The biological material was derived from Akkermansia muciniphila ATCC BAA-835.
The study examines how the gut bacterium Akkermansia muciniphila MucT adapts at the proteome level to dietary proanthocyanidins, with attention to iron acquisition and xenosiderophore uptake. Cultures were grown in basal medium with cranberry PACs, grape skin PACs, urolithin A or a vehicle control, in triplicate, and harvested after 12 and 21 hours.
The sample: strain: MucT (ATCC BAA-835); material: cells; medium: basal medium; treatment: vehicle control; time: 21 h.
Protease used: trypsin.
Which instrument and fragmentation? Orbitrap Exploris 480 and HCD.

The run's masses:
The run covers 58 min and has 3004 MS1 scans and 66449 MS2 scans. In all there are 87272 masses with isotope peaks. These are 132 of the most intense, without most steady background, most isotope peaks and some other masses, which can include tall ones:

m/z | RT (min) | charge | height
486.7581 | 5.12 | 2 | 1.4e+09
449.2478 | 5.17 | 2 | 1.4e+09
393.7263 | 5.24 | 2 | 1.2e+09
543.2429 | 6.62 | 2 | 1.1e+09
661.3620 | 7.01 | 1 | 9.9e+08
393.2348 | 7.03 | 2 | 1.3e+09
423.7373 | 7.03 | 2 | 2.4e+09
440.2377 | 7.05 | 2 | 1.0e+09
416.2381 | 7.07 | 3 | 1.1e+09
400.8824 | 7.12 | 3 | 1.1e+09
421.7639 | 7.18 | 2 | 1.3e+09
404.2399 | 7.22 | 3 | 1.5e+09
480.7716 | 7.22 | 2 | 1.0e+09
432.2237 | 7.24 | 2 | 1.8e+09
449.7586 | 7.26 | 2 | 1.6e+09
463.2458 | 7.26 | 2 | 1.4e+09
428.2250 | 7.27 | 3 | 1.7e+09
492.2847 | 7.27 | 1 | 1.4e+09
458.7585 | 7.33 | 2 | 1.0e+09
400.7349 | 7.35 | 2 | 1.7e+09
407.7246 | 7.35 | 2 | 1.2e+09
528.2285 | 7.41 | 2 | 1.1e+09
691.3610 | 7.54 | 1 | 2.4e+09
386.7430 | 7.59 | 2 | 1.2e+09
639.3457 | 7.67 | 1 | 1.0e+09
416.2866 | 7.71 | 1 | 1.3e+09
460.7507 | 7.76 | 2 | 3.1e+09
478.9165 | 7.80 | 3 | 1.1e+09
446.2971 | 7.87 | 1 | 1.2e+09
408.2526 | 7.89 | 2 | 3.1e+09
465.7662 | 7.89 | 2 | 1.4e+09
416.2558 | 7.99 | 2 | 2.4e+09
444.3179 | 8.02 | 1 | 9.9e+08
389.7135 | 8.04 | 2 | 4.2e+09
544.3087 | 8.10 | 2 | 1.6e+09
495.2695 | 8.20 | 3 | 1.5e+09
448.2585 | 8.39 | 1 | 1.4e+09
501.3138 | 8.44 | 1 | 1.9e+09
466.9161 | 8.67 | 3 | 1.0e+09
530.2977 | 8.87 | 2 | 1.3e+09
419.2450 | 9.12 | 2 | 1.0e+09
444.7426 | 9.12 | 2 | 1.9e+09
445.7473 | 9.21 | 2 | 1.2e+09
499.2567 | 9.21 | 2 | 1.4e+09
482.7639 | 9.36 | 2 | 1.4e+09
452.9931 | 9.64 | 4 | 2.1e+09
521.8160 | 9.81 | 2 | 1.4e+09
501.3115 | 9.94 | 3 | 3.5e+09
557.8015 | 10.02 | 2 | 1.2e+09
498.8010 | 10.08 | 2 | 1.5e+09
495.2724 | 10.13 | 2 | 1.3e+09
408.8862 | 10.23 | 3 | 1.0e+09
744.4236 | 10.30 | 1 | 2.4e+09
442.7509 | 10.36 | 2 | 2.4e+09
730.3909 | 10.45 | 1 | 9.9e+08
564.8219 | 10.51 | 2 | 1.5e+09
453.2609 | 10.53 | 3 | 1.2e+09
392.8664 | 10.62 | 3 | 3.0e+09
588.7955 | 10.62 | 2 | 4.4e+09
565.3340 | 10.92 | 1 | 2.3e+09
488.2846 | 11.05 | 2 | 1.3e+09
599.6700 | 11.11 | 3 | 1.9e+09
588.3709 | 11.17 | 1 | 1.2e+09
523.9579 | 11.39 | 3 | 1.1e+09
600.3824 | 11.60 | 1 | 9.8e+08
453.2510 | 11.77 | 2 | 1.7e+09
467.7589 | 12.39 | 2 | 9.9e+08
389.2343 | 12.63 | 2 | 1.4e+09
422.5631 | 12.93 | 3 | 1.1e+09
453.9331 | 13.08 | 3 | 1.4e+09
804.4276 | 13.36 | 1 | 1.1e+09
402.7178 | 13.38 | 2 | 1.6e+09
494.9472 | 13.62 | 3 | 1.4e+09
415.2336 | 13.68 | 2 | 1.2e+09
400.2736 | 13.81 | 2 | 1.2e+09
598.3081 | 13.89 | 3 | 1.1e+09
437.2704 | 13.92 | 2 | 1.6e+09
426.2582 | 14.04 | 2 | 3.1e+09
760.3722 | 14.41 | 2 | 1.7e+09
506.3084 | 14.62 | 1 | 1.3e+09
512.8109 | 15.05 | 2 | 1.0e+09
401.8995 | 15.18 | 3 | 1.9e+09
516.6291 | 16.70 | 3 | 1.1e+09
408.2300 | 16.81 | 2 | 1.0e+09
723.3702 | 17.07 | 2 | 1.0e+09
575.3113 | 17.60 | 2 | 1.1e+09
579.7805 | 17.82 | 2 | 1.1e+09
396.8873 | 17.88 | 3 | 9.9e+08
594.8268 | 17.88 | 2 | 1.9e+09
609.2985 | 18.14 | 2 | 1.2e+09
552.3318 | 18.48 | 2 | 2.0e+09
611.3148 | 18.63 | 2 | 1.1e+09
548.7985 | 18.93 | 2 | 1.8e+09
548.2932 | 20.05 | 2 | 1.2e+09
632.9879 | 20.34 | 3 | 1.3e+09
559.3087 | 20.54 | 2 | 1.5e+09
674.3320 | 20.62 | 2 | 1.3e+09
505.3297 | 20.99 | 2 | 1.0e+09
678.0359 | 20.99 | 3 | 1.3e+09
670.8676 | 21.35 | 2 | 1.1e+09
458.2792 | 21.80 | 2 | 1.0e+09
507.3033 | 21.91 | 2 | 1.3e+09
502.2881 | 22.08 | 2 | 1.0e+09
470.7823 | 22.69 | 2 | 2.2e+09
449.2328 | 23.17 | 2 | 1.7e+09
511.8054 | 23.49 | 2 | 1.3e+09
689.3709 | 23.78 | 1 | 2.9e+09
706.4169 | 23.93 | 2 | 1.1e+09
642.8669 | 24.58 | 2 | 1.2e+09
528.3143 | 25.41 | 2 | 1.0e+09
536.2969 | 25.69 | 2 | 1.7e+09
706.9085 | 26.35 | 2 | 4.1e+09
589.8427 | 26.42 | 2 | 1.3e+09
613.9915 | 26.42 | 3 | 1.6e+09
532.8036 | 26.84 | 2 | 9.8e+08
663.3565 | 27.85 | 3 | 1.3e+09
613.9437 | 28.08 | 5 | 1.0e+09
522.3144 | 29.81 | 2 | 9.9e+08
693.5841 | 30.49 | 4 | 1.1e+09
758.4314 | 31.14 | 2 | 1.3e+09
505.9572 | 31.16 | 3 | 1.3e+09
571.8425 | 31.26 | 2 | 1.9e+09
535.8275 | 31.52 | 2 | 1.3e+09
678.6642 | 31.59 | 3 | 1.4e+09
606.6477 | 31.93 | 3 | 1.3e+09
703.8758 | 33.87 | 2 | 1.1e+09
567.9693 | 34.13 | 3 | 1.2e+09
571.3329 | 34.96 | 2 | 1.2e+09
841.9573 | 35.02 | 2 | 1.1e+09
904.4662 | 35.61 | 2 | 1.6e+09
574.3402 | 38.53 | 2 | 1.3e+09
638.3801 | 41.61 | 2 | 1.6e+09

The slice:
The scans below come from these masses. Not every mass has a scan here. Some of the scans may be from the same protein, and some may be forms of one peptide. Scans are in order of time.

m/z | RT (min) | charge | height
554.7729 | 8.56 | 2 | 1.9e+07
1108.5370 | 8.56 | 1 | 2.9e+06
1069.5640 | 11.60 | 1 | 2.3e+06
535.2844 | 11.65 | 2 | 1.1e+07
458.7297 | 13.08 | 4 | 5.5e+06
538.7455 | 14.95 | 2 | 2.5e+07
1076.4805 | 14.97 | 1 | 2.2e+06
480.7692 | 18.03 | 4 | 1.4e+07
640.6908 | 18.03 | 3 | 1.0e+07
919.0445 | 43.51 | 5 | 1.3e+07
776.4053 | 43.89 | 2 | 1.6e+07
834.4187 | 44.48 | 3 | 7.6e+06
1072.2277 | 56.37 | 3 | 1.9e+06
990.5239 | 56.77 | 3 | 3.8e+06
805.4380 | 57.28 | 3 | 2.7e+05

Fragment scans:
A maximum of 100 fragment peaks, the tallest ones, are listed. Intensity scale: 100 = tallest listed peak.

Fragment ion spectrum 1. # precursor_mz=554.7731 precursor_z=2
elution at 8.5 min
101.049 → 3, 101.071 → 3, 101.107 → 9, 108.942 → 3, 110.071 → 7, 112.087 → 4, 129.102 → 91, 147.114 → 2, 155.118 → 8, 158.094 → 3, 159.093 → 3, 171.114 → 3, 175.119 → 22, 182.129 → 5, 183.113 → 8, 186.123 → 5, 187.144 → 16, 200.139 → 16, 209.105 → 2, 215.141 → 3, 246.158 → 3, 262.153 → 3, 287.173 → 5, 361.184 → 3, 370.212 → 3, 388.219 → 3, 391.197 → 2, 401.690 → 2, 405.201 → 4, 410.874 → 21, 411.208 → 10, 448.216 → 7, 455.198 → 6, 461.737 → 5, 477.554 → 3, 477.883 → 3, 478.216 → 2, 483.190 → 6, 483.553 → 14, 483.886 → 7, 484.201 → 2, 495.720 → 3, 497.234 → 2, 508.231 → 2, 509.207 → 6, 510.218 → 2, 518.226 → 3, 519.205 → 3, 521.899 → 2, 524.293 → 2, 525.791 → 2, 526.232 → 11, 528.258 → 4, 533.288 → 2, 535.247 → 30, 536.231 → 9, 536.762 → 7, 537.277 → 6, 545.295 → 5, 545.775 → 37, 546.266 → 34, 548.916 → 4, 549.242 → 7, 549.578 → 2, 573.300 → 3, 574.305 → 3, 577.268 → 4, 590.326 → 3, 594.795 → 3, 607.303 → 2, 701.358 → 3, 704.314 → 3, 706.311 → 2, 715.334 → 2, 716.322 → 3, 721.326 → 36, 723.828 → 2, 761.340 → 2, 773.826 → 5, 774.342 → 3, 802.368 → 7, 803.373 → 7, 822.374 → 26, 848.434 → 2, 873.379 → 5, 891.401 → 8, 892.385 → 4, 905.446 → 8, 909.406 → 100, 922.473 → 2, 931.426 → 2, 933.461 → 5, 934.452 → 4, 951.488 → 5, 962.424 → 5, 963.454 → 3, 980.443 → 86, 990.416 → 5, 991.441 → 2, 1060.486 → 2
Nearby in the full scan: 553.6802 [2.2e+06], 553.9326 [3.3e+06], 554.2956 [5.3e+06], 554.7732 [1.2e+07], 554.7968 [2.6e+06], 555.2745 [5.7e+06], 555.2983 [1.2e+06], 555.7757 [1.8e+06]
Peak annotations: {"175.119": "y(1) +R", "361.184": "y(3) +GE", "448.216": "y(4) +S", "535.247": "y(5) +S", "721.326": "y(6) +W", "822.374": "y(7) +T", "909.406": "y(8) +S", "980.443": "y(9) +A", "200.139": "b(2) +KA", "287.173": "b(3) +S", "388.219": "b(4) +T", "158.094": "y(1)-NH3", "518.226": "y(5)-NH3", "891.401": "y(8)-H2O", "892.385": "y(8)-NH3", "962.424": "y(9)-H2O", "182.129": "b(2)-H2O", "183.113": "b(2)-NH3", "370.212": "b(4)-H2O", "101.107": "a(1)", "112.087": "imm R-NH3", "159.093": "imm W"}
Possible peptides:
* KASTWSSGER (confidence 99%)
Protein: Alpha-N-acetylglucosaminidase (Amuc_1220, B2URG0)

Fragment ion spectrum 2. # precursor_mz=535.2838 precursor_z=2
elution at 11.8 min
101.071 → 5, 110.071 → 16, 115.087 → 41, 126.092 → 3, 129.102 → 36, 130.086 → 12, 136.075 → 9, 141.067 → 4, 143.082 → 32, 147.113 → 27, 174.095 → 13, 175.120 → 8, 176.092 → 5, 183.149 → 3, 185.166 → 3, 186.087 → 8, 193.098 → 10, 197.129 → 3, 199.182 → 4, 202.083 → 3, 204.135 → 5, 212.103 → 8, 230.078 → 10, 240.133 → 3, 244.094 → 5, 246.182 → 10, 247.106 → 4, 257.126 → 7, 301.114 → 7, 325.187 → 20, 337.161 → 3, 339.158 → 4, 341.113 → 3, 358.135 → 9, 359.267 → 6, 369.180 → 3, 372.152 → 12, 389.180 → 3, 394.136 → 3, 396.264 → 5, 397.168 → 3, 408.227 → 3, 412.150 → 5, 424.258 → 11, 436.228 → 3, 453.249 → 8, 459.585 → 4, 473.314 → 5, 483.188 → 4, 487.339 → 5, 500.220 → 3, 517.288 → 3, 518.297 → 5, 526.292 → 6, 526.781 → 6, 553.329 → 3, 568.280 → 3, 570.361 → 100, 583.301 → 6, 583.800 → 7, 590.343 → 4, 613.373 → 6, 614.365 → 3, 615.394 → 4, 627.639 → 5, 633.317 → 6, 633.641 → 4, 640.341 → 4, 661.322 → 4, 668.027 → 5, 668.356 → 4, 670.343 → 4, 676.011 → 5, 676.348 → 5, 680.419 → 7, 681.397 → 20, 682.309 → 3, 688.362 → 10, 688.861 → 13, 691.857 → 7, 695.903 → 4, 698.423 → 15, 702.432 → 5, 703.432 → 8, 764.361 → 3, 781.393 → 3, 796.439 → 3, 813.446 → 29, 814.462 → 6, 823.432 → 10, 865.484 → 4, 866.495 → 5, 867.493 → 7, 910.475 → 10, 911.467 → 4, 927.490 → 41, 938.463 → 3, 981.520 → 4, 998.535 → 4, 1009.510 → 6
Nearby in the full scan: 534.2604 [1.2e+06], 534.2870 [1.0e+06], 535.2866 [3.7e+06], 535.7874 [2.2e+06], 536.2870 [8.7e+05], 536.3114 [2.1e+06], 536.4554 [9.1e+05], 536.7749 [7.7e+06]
Peak annotations: {"147.113": "y(1) +K", "246.182": "y(2) +V", "359.267": "y(3) +L", "473.314": "y(4) +N", "570.361": "y(5) +P", "698.423": "y(6) +Q", "813.446": "y(7) +D", "927.490": "y(8) +N", "998.535": "y(9) +A", "143.082": "b(2) +AA", "257.126": "b(3) +N", "372.152": "b(4) +D", "129.102": "y(1)-H2O", "130.086": "y(1)-NH3", "553.329": "y(5)-NH3", "681.397": "y(6)-NH3", "910.475": "y(8)-NH3", "483.188": "b(5)-NH3", "115.087": "a(2)", "526.781": "precursor-NH3 2+", "186.087": "AN internal", "202.083": "ND-CO internal", "212.103": "PN internal", "230.078": "ND internal", "244.094": "DQ internal", "301.114": "AND internal", "325.187": "PNL internal", "358.135": "NDQ internal", "424.258": "PNLV internal", "453.249": "QPNL internal", "101.071": "imm Q"}
Possible peptides:
* AANDQPNLVK (confidence 99%)
Protein: Alpha-N-acetylglucosaminidase (Amuc_1220, B2URG0)

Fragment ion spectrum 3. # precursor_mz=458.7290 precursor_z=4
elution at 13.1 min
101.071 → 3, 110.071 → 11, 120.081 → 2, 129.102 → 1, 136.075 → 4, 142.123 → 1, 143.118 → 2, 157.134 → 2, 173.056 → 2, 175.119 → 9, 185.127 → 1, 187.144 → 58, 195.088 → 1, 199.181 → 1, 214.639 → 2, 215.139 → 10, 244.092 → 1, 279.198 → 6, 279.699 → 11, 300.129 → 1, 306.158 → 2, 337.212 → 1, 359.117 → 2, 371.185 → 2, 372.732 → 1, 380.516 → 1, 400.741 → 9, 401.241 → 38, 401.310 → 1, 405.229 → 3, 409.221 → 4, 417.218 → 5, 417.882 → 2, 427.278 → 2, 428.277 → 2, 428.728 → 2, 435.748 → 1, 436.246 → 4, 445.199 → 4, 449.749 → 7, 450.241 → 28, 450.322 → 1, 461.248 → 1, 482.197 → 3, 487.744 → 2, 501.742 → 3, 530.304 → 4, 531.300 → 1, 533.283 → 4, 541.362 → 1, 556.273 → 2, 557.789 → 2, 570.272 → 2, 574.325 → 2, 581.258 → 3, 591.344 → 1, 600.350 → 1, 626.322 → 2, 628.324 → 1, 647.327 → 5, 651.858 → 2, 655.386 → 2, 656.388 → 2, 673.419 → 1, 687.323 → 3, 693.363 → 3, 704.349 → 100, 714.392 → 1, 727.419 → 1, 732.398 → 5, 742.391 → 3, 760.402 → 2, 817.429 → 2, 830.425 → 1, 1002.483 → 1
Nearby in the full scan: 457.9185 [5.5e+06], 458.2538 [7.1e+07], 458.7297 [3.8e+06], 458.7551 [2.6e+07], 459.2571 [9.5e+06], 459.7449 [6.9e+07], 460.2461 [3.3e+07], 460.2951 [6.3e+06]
Peak annotations: {"175.119": "y(1) +R", "417.218": "y(4) +NGA", "530.304": "y(5) +I", "693.363": "y(6) +Y", "830.425": "y(7) +H", "557.789": "y(10) 2+ +GNL", "626.322": "y(11) 2+ +H", "417.882": "y(11) 3+", "195.088": "b(2) +HG", "482.197": "b(5) +TDA", "581.258": "b(6) +V", "445.199": "b(9) 2+ +HGN", "1002.483": "b(10) +L", "501.742": "b(10) 2+", "570.272": "b(11) 2+ +H", "380.516": "b(11) 3+", "110.071": "imm H", "136.075": "imm Y"}
Possible peptides:
* HGTDAVHGNLHYINGAR (confidence 90%)
Protein: Glycosyl transferase family 2 (Amuc_2081, B2UPB9)

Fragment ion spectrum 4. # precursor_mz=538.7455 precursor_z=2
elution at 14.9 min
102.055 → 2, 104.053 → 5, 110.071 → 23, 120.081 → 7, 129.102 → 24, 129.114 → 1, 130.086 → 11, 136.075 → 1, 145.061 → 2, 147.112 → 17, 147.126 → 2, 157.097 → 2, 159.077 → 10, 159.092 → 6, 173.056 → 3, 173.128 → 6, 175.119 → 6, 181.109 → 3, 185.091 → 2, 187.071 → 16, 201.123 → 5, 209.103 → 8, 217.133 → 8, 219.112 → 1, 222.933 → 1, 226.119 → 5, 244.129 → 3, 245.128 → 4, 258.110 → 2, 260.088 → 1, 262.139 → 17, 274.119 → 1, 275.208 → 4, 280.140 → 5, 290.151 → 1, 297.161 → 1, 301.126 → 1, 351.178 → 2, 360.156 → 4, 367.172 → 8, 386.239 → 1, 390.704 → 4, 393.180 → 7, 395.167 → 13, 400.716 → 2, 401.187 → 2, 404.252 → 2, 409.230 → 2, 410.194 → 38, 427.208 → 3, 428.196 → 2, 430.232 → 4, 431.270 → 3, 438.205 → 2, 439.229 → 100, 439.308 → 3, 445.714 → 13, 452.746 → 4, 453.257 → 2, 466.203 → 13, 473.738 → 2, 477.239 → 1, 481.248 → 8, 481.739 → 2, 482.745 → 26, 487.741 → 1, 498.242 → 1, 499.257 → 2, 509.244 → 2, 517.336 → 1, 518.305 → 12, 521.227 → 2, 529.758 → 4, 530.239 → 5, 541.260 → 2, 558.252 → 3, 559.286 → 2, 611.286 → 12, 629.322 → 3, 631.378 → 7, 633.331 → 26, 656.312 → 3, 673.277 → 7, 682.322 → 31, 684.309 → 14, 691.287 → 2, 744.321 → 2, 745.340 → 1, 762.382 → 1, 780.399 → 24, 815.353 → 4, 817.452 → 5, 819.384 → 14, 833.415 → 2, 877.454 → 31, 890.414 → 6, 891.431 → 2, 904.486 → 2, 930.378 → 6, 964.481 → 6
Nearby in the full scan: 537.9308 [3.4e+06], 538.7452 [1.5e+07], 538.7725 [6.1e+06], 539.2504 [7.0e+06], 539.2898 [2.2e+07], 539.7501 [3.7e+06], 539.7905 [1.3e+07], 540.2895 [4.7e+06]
Peak annotations: {"147.112": "y(1) +K", "262.139": "y(2) +D", "393.180": "y(3) +M", "611.286": "y(5) +AF", "682.322": "y(6) +A", "819.384": "y(7) +H", "410.194": "y(7) 2+", "890.414": "y(8) +A", "445.714": "y(8) 2+", "187.071": "b(2) +DA", "258.110": "b(3) +A", "395.167": "b(4) +H", "466.203": "b(5) +A", "684.309": "b(7) +AF", "815.353": "b(8) +M", "930.378": "b(9) +D", "129.102": "y(1)-H2O", "130.086": "y(1)-NH3", "244.129": "y(2)-H2O", "401.187": "y(7)-H2O 2+", "159.077": "a(2)", "367.172": "a(4)", "656.312": "a(7)", "280.140": "AAH internal", "290.151": "AAF internal", "351.178": "AAHA internal", "427.208": "HAAF internal", "104.053": "imm M", "110.071": "imm H", "120.081": "imm F"}
Possible peptides:
* DAAHAAFMDK (confidence 99%)
Protein: Alpha-N-acetylglucosaminidase (Amuc_1220, B2URG0)
Another precursor seems to contribute: DGSWNIEKK (2+, m/z 538.77): b(2) 173.056, b(3) 260.088, y(2) 275.208, y(3) 404.252, y(4) 517.336, y(5) 631.378, y(6) 817.452, y(7) 904.486

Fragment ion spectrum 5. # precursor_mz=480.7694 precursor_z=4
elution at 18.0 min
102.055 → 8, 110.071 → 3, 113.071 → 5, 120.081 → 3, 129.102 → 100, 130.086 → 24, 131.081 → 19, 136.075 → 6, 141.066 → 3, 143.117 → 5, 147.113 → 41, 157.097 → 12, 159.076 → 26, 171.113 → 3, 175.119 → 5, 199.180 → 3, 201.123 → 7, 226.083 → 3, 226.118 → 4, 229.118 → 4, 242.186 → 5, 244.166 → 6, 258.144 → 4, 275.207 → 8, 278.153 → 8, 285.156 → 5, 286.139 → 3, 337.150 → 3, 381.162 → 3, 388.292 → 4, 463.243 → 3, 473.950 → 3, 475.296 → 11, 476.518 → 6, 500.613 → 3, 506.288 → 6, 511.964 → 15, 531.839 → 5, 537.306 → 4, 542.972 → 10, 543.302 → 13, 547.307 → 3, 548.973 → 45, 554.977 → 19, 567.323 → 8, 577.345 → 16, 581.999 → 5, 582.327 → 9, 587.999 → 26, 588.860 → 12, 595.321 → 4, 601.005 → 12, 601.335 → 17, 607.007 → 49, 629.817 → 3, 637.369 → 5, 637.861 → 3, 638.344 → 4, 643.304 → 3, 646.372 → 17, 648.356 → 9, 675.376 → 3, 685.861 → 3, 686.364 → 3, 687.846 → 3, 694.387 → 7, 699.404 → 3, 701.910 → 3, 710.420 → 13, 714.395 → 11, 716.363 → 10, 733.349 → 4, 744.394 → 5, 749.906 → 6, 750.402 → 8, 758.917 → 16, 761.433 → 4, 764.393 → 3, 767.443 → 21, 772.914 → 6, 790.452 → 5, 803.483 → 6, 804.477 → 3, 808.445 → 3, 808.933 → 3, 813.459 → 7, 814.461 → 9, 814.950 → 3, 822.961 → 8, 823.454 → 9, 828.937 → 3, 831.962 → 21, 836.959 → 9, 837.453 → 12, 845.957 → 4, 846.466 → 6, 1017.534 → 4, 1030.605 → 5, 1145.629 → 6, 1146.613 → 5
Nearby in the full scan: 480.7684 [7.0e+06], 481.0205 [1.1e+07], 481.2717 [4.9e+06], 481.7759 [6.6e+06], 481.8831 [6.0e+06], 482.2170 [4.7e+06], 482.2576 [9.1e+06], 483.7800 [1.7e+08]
Peak annotations: {"147.113": "y(1) +K", "275.207": "y(2) +K", "388.292": "y(3) +L", "475.296": "y(7) 2+", "531.839": "y(8) 2+ +I", "588.860": "y(9) 2+ +N", "646.372": "y(10) 2+ +D", "710.420": "y(11) 2+ +K", "473.950": "y(11) 3+", "767.443": "y(12) 2+ +N", "511.964": "y(12) 3+", "831.962": "y(13) 2+ +E", "554.977": "y(13) 3+", "587.999": "y(14) 3+ +V", "607.007": "y(15) 3+ +G", "159.076": "b(2) +TG", "258.144": "b(3) +V", "129.102": "y(1)-H2O", "130.086": "y(1)-NH3", "637.369": "y(10)-H2O 2+", "637.861": "y(10)-NH3 2+", "701.910": "y(11)-NH3 2+", "822.961": "y(13)-H2O 2+", "823.454": "y(13)-NH3 2+", "141.066": "b(2)-H2O", "131.081": "a(2)", "476.518": "precursor-NH3 4+", "157.097": "GV internal", "201.123": "VE-CO internal", "229.118": "VE internal", "242.186": "LK internal", "286.139": "GVE internal", "102.055": "imm E", "136.075": "imm Y"}
Possible peptides:
* TGVENKDNIYRLELKK (confidence 99%)
Protein: Alpha-N-acetylglucosaminidase (Amuc_1220, B2URG0)

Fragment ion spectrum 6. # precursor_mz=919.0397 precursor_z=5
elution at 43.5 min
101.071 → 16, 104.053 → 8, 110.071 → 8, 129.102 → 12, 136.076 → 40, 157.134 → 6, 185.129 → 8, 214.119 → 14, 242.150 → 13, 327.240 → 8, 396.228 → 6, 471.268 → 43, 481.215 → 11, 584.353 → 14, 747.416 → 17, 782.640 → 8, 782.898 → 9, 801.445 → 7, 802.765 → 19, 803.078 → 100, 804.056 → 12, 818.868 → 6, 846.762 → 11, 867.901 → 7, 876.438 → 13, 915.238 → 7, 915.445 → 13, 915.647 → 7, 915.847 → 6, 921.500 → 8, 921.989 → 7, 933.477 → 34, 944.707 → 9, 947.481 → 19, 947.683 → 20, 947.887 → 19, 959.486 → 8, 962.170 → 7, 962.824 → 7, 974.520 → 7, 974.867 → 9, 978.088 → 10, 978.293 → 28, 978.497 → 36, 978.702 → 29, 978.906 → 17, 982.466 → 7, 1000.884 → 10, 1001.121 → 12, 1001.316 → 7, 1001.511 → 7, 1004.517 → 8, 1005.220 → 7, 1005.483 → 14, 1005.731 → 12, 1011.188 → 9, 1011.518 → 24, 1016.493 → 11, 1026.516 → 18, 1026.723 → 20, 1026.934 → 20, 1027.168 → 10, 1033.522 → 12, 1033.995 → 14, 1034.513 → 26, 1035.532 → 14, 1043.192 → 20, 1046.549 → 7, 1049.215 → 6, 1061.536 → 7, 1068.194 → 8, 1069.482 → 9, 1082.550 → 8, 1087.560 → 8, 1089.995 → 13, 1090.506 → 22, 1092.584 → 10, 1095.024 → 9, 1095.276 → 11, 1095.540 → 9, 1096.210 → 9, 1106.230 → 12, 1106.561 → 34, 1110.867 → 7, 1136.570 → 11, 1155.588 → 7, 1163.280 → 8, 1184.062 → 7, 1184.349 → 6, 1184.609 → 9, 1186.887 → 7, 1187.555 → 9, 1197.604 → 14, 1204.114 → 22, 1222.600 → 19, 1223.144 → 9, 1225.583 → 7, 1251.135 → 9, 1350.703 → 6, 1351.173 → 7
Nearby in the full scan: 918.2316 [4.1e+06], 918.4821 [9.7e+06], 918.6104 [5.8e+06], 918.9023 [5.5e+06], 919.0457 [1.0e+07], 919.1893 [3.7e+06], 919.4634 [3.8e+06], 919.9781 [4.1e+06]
Peak annotations: none made
Possible peptides: no peptide assigned

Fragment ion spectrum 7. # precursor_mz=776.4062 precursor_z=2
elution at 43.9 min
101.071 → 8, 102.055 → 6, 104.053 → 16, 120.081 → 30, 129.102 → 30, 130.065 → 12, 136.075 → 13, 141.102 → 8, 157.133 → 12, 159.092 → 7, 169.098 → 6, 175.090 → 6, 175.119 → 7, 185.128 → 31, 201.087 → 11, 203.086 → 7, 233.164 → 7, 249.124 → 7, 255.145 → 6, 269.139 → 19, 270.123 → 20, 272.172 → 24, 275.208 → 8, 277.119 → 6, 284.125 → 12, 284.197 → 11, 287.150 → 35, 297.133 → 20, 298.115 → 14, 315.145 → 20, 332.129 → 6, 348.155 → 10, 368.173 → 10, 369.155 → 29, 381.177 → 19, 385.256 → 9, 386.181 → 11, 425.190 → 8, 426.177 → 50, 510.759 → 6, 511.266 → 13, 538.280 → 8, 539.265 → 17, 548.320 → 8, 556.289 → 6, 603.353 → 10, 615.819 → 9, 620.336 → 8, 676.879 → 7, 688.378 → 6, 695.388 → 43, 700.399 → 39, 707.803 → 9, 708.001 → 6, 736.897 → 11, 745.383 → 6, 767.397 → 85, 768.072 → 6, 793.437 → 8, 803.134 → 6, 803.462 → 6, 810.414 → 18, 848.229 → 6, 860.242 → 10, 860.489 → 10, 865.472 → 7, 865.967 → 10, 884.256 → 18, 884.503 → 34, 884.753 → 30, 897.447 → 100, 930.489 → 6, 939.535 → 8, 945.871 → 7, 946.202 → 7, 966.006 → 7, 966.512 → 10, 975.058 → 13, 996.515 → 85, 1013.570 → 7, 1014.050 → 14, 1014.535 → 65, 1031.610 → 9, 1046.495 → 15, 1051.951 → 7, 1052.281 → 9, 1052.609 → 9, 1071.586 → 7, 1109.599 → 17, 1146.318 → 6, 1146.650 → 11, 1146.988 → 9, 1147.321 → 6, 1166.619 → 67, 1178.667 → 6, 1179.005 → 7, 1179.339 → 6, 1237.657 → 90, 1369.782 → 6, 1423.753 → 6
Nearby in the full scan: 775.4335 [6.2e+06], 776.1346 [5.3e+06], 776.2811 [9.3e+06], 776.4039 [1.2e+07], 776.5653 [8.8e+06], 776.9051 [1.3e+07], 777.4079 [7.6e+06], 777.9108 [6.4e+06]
Peak annotations: {"175.119": "y(1) +R", "272.172": "y(2) +P", "385.256": "y(3) +L", "548.320": "y(4) +Y", "695.388": "y(5) +F", "810.414": "y(6) +D", "897.447": "y(7) +S", "996.515": "y(8) +V", "1109.599": "y(9) +L", "1166.619": "y(10) +G", "1237.657": "y(11) +A", "315.145": "b(2) +QW", "386.181": "b(3) +A", "556.289": "b(5) +GL", "255.145": "y(2)-NH3", "297.133": "b(2)-H2O", "298.115": "b(2)-NH3", "368.173": "b(3)-H2O", "369.155": "b(3)-NH3", "425.190": "b(4)-H2O", "426.177": "b(4)-NH3", "538.280": "b(5)-H2O", "539.265": "b(5)-NH3", "101.071": "a(1)", "287.150": "a(2)", "767.397": "precursor-H2O 2+", "120.081": "imm F", "136.075": "imm Y", "159.092": "imm W"}
Possible peptides:
* QWAGLVSDFYLPR (confidence 90%)
Protein: Alpha-N-acetylglucosaminidase (Amuc_1220, B2URG0)

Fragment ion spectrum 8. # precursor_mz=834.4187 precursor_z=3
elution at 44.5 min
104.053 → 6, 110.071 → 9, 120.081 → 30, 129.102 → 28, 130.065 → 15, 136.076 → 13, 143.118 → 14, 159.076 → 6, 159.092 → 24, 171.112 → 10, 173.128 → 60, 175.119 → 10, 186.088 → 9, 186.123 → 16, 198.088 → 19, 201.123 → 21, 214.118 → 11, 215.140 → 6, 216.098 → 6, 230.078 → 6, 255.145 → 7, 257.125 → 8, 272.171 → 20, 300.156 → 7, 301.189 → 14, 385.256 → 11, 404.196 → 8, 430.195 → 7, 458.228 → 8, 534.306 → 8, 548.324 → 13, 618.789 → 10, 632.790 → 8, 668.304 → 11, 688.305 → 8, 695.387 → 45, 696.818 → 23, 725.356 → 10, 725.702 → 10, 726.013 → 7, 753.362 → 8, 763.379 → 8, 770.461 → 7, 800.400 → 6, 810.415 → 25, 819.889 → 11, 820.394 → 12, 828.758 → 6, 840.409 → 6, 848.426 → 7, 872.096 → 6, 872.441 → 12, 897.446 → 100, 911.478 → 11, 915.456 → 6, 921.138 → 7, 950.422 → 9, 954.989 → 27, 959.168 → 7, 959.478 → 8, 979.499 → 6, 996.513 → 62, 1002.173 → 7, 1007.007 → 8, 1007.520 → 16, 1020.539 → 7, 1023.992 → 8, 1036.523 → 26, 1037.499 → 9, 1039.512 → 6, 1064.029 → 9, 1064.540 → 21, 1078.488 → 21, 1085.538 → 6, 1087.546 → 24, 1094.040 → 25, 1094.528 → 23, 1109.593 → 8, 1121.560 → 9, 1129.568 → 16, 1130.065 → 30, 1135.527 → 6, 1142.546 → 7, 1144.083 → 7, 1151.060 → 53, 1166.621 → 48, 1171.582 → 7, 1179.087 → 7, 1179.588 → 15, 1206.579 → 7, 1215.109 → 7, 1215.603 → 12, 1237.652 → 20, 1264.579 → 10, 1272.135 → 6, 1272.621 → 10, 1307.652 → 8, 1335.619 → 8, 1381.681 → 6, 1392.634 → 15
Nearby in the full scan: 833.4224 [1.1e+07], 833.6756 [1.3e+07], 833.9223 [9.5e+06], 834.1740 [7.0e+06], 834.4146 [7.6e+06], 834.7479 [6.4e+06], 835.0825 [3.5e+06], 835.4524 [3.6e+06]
Against scan 7, this peptide measures about 949.44 Da heavier. Recurring here: scan 7's y(4), y(5), y(6), y(7), y(8), y(9), y(10) and y(11). Shifted by that mass: scan 7's b(2) to 1264.579 (b(10) here), b(3) to 1335.619 (b(11) here).
Peak annotations: {"175.119": "y(1) +R", "272.171": "y(2) +P", "385.256": "y(3) +L", "548.324": "y(4) +Y", "695.387": "y(5) +F", "810.415": "y(6) +D", "897.446": "y(7) +S", "996.513": "y(8) +V", "1109.593": "y(9) +L", "1166.621": "y(10) +G", "1237.652": "y(11) +A", "911.478": "y(15) 2+", "954.989": "y(16) 2+ +S", "1036.523": "y(17) 2+ +Y", "1094.040": "y(18) 2+ +D", "1151.060": "y(19) 2+ +N", "201.123": "b(2) +SL", "430.195": "b(4) +ND", "950.422": "b(8)", "1078.488": "b(9) +Q", "1264.579": "b(10) +W", "632.790": "b(10) 2+", "1335.619": "b(11) +A", "668.304": "b(11) 2+", "1392.634": "b(12) +G", "696.818": "b(12) 2+", "753.362": "b(13) 2+ +L", "255.145": "y(2)-NH3", "979.499": "y(8)-NH3", "1085.538": "y(18)-NH3 2+", "1142.546": "y(19)-NH3 2+", "688.305": "b(12)-NH3 2+", "173.128": "a(2)", "143.118": "GL-CO internal", "171.112": "GL internal", "230.078": "ND internal", "120.081": "imm F", "136.076": "imm Y", "159.092": "imm W"}
Possible peptides:
* SLNDYSNRQWAGLVSDFYLPR (confidence 90%)
Protein: Alpha-N-acetylglucosaminidase (Amuc_1220, B2URG0)

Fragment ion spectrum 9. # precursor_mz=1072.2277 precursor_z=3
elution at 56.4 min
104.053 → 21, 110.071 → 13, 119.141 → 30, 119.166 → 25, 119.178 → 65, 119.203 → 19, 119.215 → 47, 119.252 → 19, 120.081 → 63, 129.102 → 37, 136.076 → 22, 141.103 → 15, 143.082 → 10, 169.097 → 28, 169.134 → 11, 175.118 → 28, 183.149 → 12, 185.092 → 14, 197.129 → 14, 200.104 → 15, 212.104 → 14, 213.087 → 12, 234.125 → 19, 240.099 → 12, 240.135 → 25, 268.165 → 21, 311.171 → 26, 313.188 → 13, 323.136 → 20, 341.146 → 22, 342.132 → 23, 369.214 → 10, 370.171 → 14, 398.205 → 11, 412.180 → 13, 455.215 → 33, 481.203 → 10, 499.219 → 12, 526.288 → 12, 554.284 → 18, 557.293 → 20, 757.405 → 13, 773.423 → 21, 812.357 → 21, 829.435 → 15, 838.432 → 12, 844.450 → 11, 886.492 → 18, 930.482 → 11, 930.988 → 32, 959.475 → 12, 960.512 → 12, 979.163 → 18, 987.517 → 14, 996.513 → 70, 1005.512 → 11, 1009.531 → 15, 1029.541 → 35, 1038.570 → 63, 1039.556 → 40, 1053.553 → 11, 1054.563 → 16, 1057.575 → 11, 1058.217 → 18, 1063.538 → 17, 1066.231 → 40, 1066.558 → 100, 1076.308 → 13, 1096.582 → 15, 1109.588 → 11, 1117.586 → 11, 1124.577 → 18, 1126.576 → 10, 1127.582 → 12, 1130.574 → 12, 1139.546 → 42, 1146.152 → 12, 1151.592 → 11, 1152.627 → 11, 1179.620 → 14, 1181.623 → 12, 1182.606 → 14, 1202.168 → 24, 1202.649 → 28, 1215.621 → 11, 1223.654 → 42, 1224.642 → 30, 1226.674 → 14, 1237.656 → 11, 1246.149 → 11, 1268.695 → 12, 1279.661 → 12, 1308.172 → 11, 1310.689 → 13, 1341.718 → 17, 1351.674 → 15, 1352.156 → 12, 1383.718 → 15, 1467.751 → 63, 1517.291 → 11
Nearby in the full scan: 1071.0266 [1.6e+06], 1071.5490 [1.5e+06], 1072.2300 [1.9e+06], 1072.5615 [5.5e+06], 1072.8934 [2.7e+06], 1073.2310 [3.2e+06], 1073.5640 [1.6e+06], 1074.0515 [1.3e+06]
Peak annotations: {"175.118": "y(1) +R", "1152.627": "y(9)", "1223.654": "y(10) +A", "1038.570": "y(18) 2+", "1202.168": "y(21) 2+ +LVD", "812.357": "b(6)", "1139.546": "b(9) +LVD", "996.513": "b(17) 2+", "930.988": "y(16)-NH3 2+", "213.087": "b(2)-H2O", "838.432": "b(14)-NH3 2+", "930.482": "b(16)-NH3 2+", "987.517": "b(17)-H2O 2+", "1066.231": "precursor-H2O 3+", "1066.558": "precursor-NH3 3+", "313.188": "QAL internal", "120.081": "imm F", "136.076": "imm Y"}
Possible peptides:
* ETFRYDLVDVVRQALADAAFYQLQQVR (confidence 60%)
Protein: Alpha-N-acetylglucosaminidase (Amuc_1220, B2URG0), if the peptide is right

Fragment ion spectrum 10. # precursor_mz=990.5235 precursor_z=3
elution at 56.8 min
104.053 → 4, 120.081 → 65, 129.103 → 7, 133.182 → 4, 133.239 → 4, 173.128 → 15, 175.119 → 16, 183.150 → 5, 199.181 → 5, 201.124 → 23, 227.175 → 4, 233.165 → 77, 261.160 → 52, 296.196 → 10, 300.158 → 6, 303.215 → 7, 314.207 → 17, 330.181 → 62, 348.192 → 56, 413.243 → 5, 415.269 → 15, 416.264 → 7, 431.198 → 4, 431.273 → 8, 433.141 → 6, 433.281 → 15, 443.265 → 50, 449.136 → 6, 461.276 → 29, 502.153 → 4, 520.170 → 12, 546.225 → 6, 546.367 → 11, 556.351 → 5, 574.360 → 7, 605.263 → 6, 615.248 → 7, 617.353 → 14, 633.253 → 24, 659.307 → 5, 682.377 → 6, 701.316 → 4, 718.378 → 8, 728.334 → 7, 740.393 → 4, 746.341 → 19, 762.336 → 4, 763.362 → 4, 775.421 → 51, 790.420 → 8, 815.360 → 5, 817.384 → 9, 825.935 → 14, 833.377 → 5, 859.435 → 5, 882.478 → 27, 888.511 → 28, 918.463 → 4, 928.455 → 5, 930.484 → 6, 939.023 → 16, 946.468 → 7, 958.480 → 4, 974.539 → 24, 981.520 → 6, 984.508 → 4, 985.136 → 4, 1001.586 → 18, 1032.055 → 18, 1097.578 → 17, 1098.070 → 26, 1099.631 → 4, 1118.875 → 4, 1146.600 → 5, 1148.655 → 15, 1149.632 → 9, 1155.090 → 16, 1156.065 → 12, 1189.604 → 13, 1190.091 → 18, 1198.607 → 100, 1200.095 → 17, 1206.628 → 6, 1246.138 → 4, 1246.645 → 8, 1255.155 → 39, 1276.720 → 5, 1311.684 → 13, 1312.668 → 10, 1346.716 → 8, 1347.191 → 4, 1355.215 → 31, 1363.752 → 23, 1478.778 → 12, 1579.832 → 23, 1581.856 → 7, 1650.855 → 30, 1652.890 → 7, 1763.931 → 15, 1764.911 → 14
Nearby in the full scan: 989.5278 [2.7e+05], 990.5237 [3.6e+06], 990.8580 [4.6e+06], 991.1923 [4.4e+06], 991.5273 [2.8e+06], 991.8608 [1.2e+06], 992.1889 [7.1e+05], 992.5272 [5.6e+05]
Peak annotations: {"175.119": "y(1) +R", "303.215": "y(2) +K", "431.273": "y(3) +Q", "617.353": "y(4) +W", "775.421": "y(6) +GT", "888.511": "y(7) +L", "1001.586": "y(8) +L", "1148.655": "y(9) +F", "1276.720": "y(10) +Q", "1363.752": "y(11) +S", "682.377": "y(11) 2+", "1478.778": "y(12) +D", "1579.832": "y(13) +T", "790.420": "y(13) 2+", "1650.855": "y(14) +A", "825.935": "y(14) 2+", "1763.931": "y(15) +L", "882.478": "y(15) 2+", "939.023": "y(16) 2+ +L", "974.539": "y(17) 2+ +A", "1032.055": "y(18) 2+ +D", "1097.578": "y(19) 2+ +M", "1155.090": "y(20) 2+ +D", "1198.607": "y(21) 2+ +S", "1255.155": "y(22) 2+ +I", "1311.684": "y(23) 2+ +L", "1355.215": "y(24) 2+ +S", "261.160": "b(2) +FL", "348.192": "b(3) +S", "461.276": "b(4) +L", "574.360": "b(5) +I", "1206.628": "b(11)", "1346.716": "y(11)-NH3", "1189.604": "y(21)-H2O 2+", "1190.091": "y(21)-NH3 2+", "1246.138": "y(22)-H2O 2+", "1246.645": "y(22)-NH3 2+", "330.181": "b(3)-H2O", "443.265": "b(4)-H2O", "556.351": "b(5)-H2O", "233.165": "a(2)", "433.281": "a(4)", "546.367": "a(5)", "984.508": "precursor-H2O 3+", "173.128": "LS-CO internal", "199.181": "LI-CO internal", "201.124": "LS internal", "227.175": "LI internal", "296.196": "LSL-H2O internal", "300.158": "DAL internal", "314.207": "LSL internal", "413.243": "DALL internal", "431.198": "MDAL internal", "433.141": "DMDA internal", "449.136": "SDMD internal", "104.053": "imm M", "120.081": "imm F", "1098.070": "y(19) 2+ iso1"}
Possible peptides:
* FLSLISDMDALLATDSQFLLGTWQKR (confidence 99%)
Protein: Alpha-N-acetylglucosaminidase (Amuc_1220, B2URG0)

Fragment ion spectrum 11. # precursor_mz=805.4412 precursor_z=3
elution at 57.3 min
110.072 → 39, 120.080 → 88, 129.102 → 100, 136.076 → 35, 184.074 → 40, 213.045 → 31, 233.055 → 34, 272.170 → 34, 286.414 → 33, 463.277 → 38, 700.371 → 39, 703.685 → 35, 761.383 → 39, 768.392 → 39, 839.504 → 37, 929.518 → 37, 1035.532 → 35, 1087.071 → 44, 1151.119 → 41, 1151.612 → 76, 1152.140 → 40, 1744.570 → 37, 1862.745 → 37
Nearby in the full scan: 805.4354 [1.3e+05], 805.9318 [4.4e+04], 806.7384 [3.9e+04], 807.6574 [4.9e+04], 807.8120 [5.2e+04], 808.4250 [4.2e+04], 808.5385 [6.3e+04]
Peak annotations: none made
Possible peptides: no reliable match

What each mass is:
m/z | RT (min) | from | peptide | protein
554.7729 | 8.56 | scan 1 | KASTWSSGER | Alpha-N-acetylglucosaminidase (B2URG0)
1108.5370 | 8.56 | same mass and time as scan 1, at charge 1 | KASTWSSGER | Alpha-N-acetylglucosaminidase (B2URG0)
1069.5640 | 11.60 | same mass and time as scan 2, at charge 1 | AANDQPNLVK | Alpha-N-acetylglucosaminidase (B2URG0)
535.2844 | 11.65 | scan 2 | AANDQPNLVK | Alpha-N-acetylglucosaminidase (B2URG0)
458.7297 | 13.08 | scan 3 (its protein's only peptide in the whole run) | HGTDAVHGNLHYINGAR | Glycosyl transferase family 2 (B2UPB9) (rests on one peptide)
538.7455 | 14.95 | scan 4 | DAAHAAFMDK | Alpha-N-acetylglucosaminidase (B2URG0)
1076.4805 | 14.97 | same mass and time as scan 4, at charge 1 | DAAHAAFMDK | Alpha-N-acetylglucosaminidase (B2URG0)
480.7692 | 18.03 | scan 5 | TGVENKDNIYRLELKK | Alpha-N-acetylglucosaminidase (B2URG0)
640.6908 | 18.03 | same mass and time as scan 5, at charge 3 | TGVENKDNIYRLELKK | Alpha-N-acetylglucosaminidase (B2URG0)
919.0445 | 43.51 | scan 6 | unknown | -
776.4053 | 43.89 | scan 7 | QWAGLVSDFYLPR | Alpha-N-acetylglucosaminidase (B2URG0)
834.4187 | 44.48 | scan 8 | SLNDYSNRQWAGLVSDFYLPR | Alpha-N-acetylglucosaminidase (B2URG0)
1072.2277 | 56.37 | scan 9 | ETFRYDLVDVVRQALADAAFYQLQQVR (uncertain) | Alpha-N-acetylglucosaminidase (B2URG0), if the peptide is right
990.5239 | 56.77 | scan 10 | FLSLISDMDALLATDSQFLLGTWQKR | Alpha-N-acetylglucosaminidase (B2URG0)
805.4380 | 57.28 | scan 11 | unknown | -

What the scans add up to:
- Scans 1, 2, 4, 5, 7, 8 and 10: 7 peptides of Alpha-N-acetylglucosaminidase (Amuc_1220, B2URG0). These scans cover residues 507-516, 533-542, 588-613, 645-665, 684-693 and 804-819 of its 852 residues. Scan 9 may belong here too.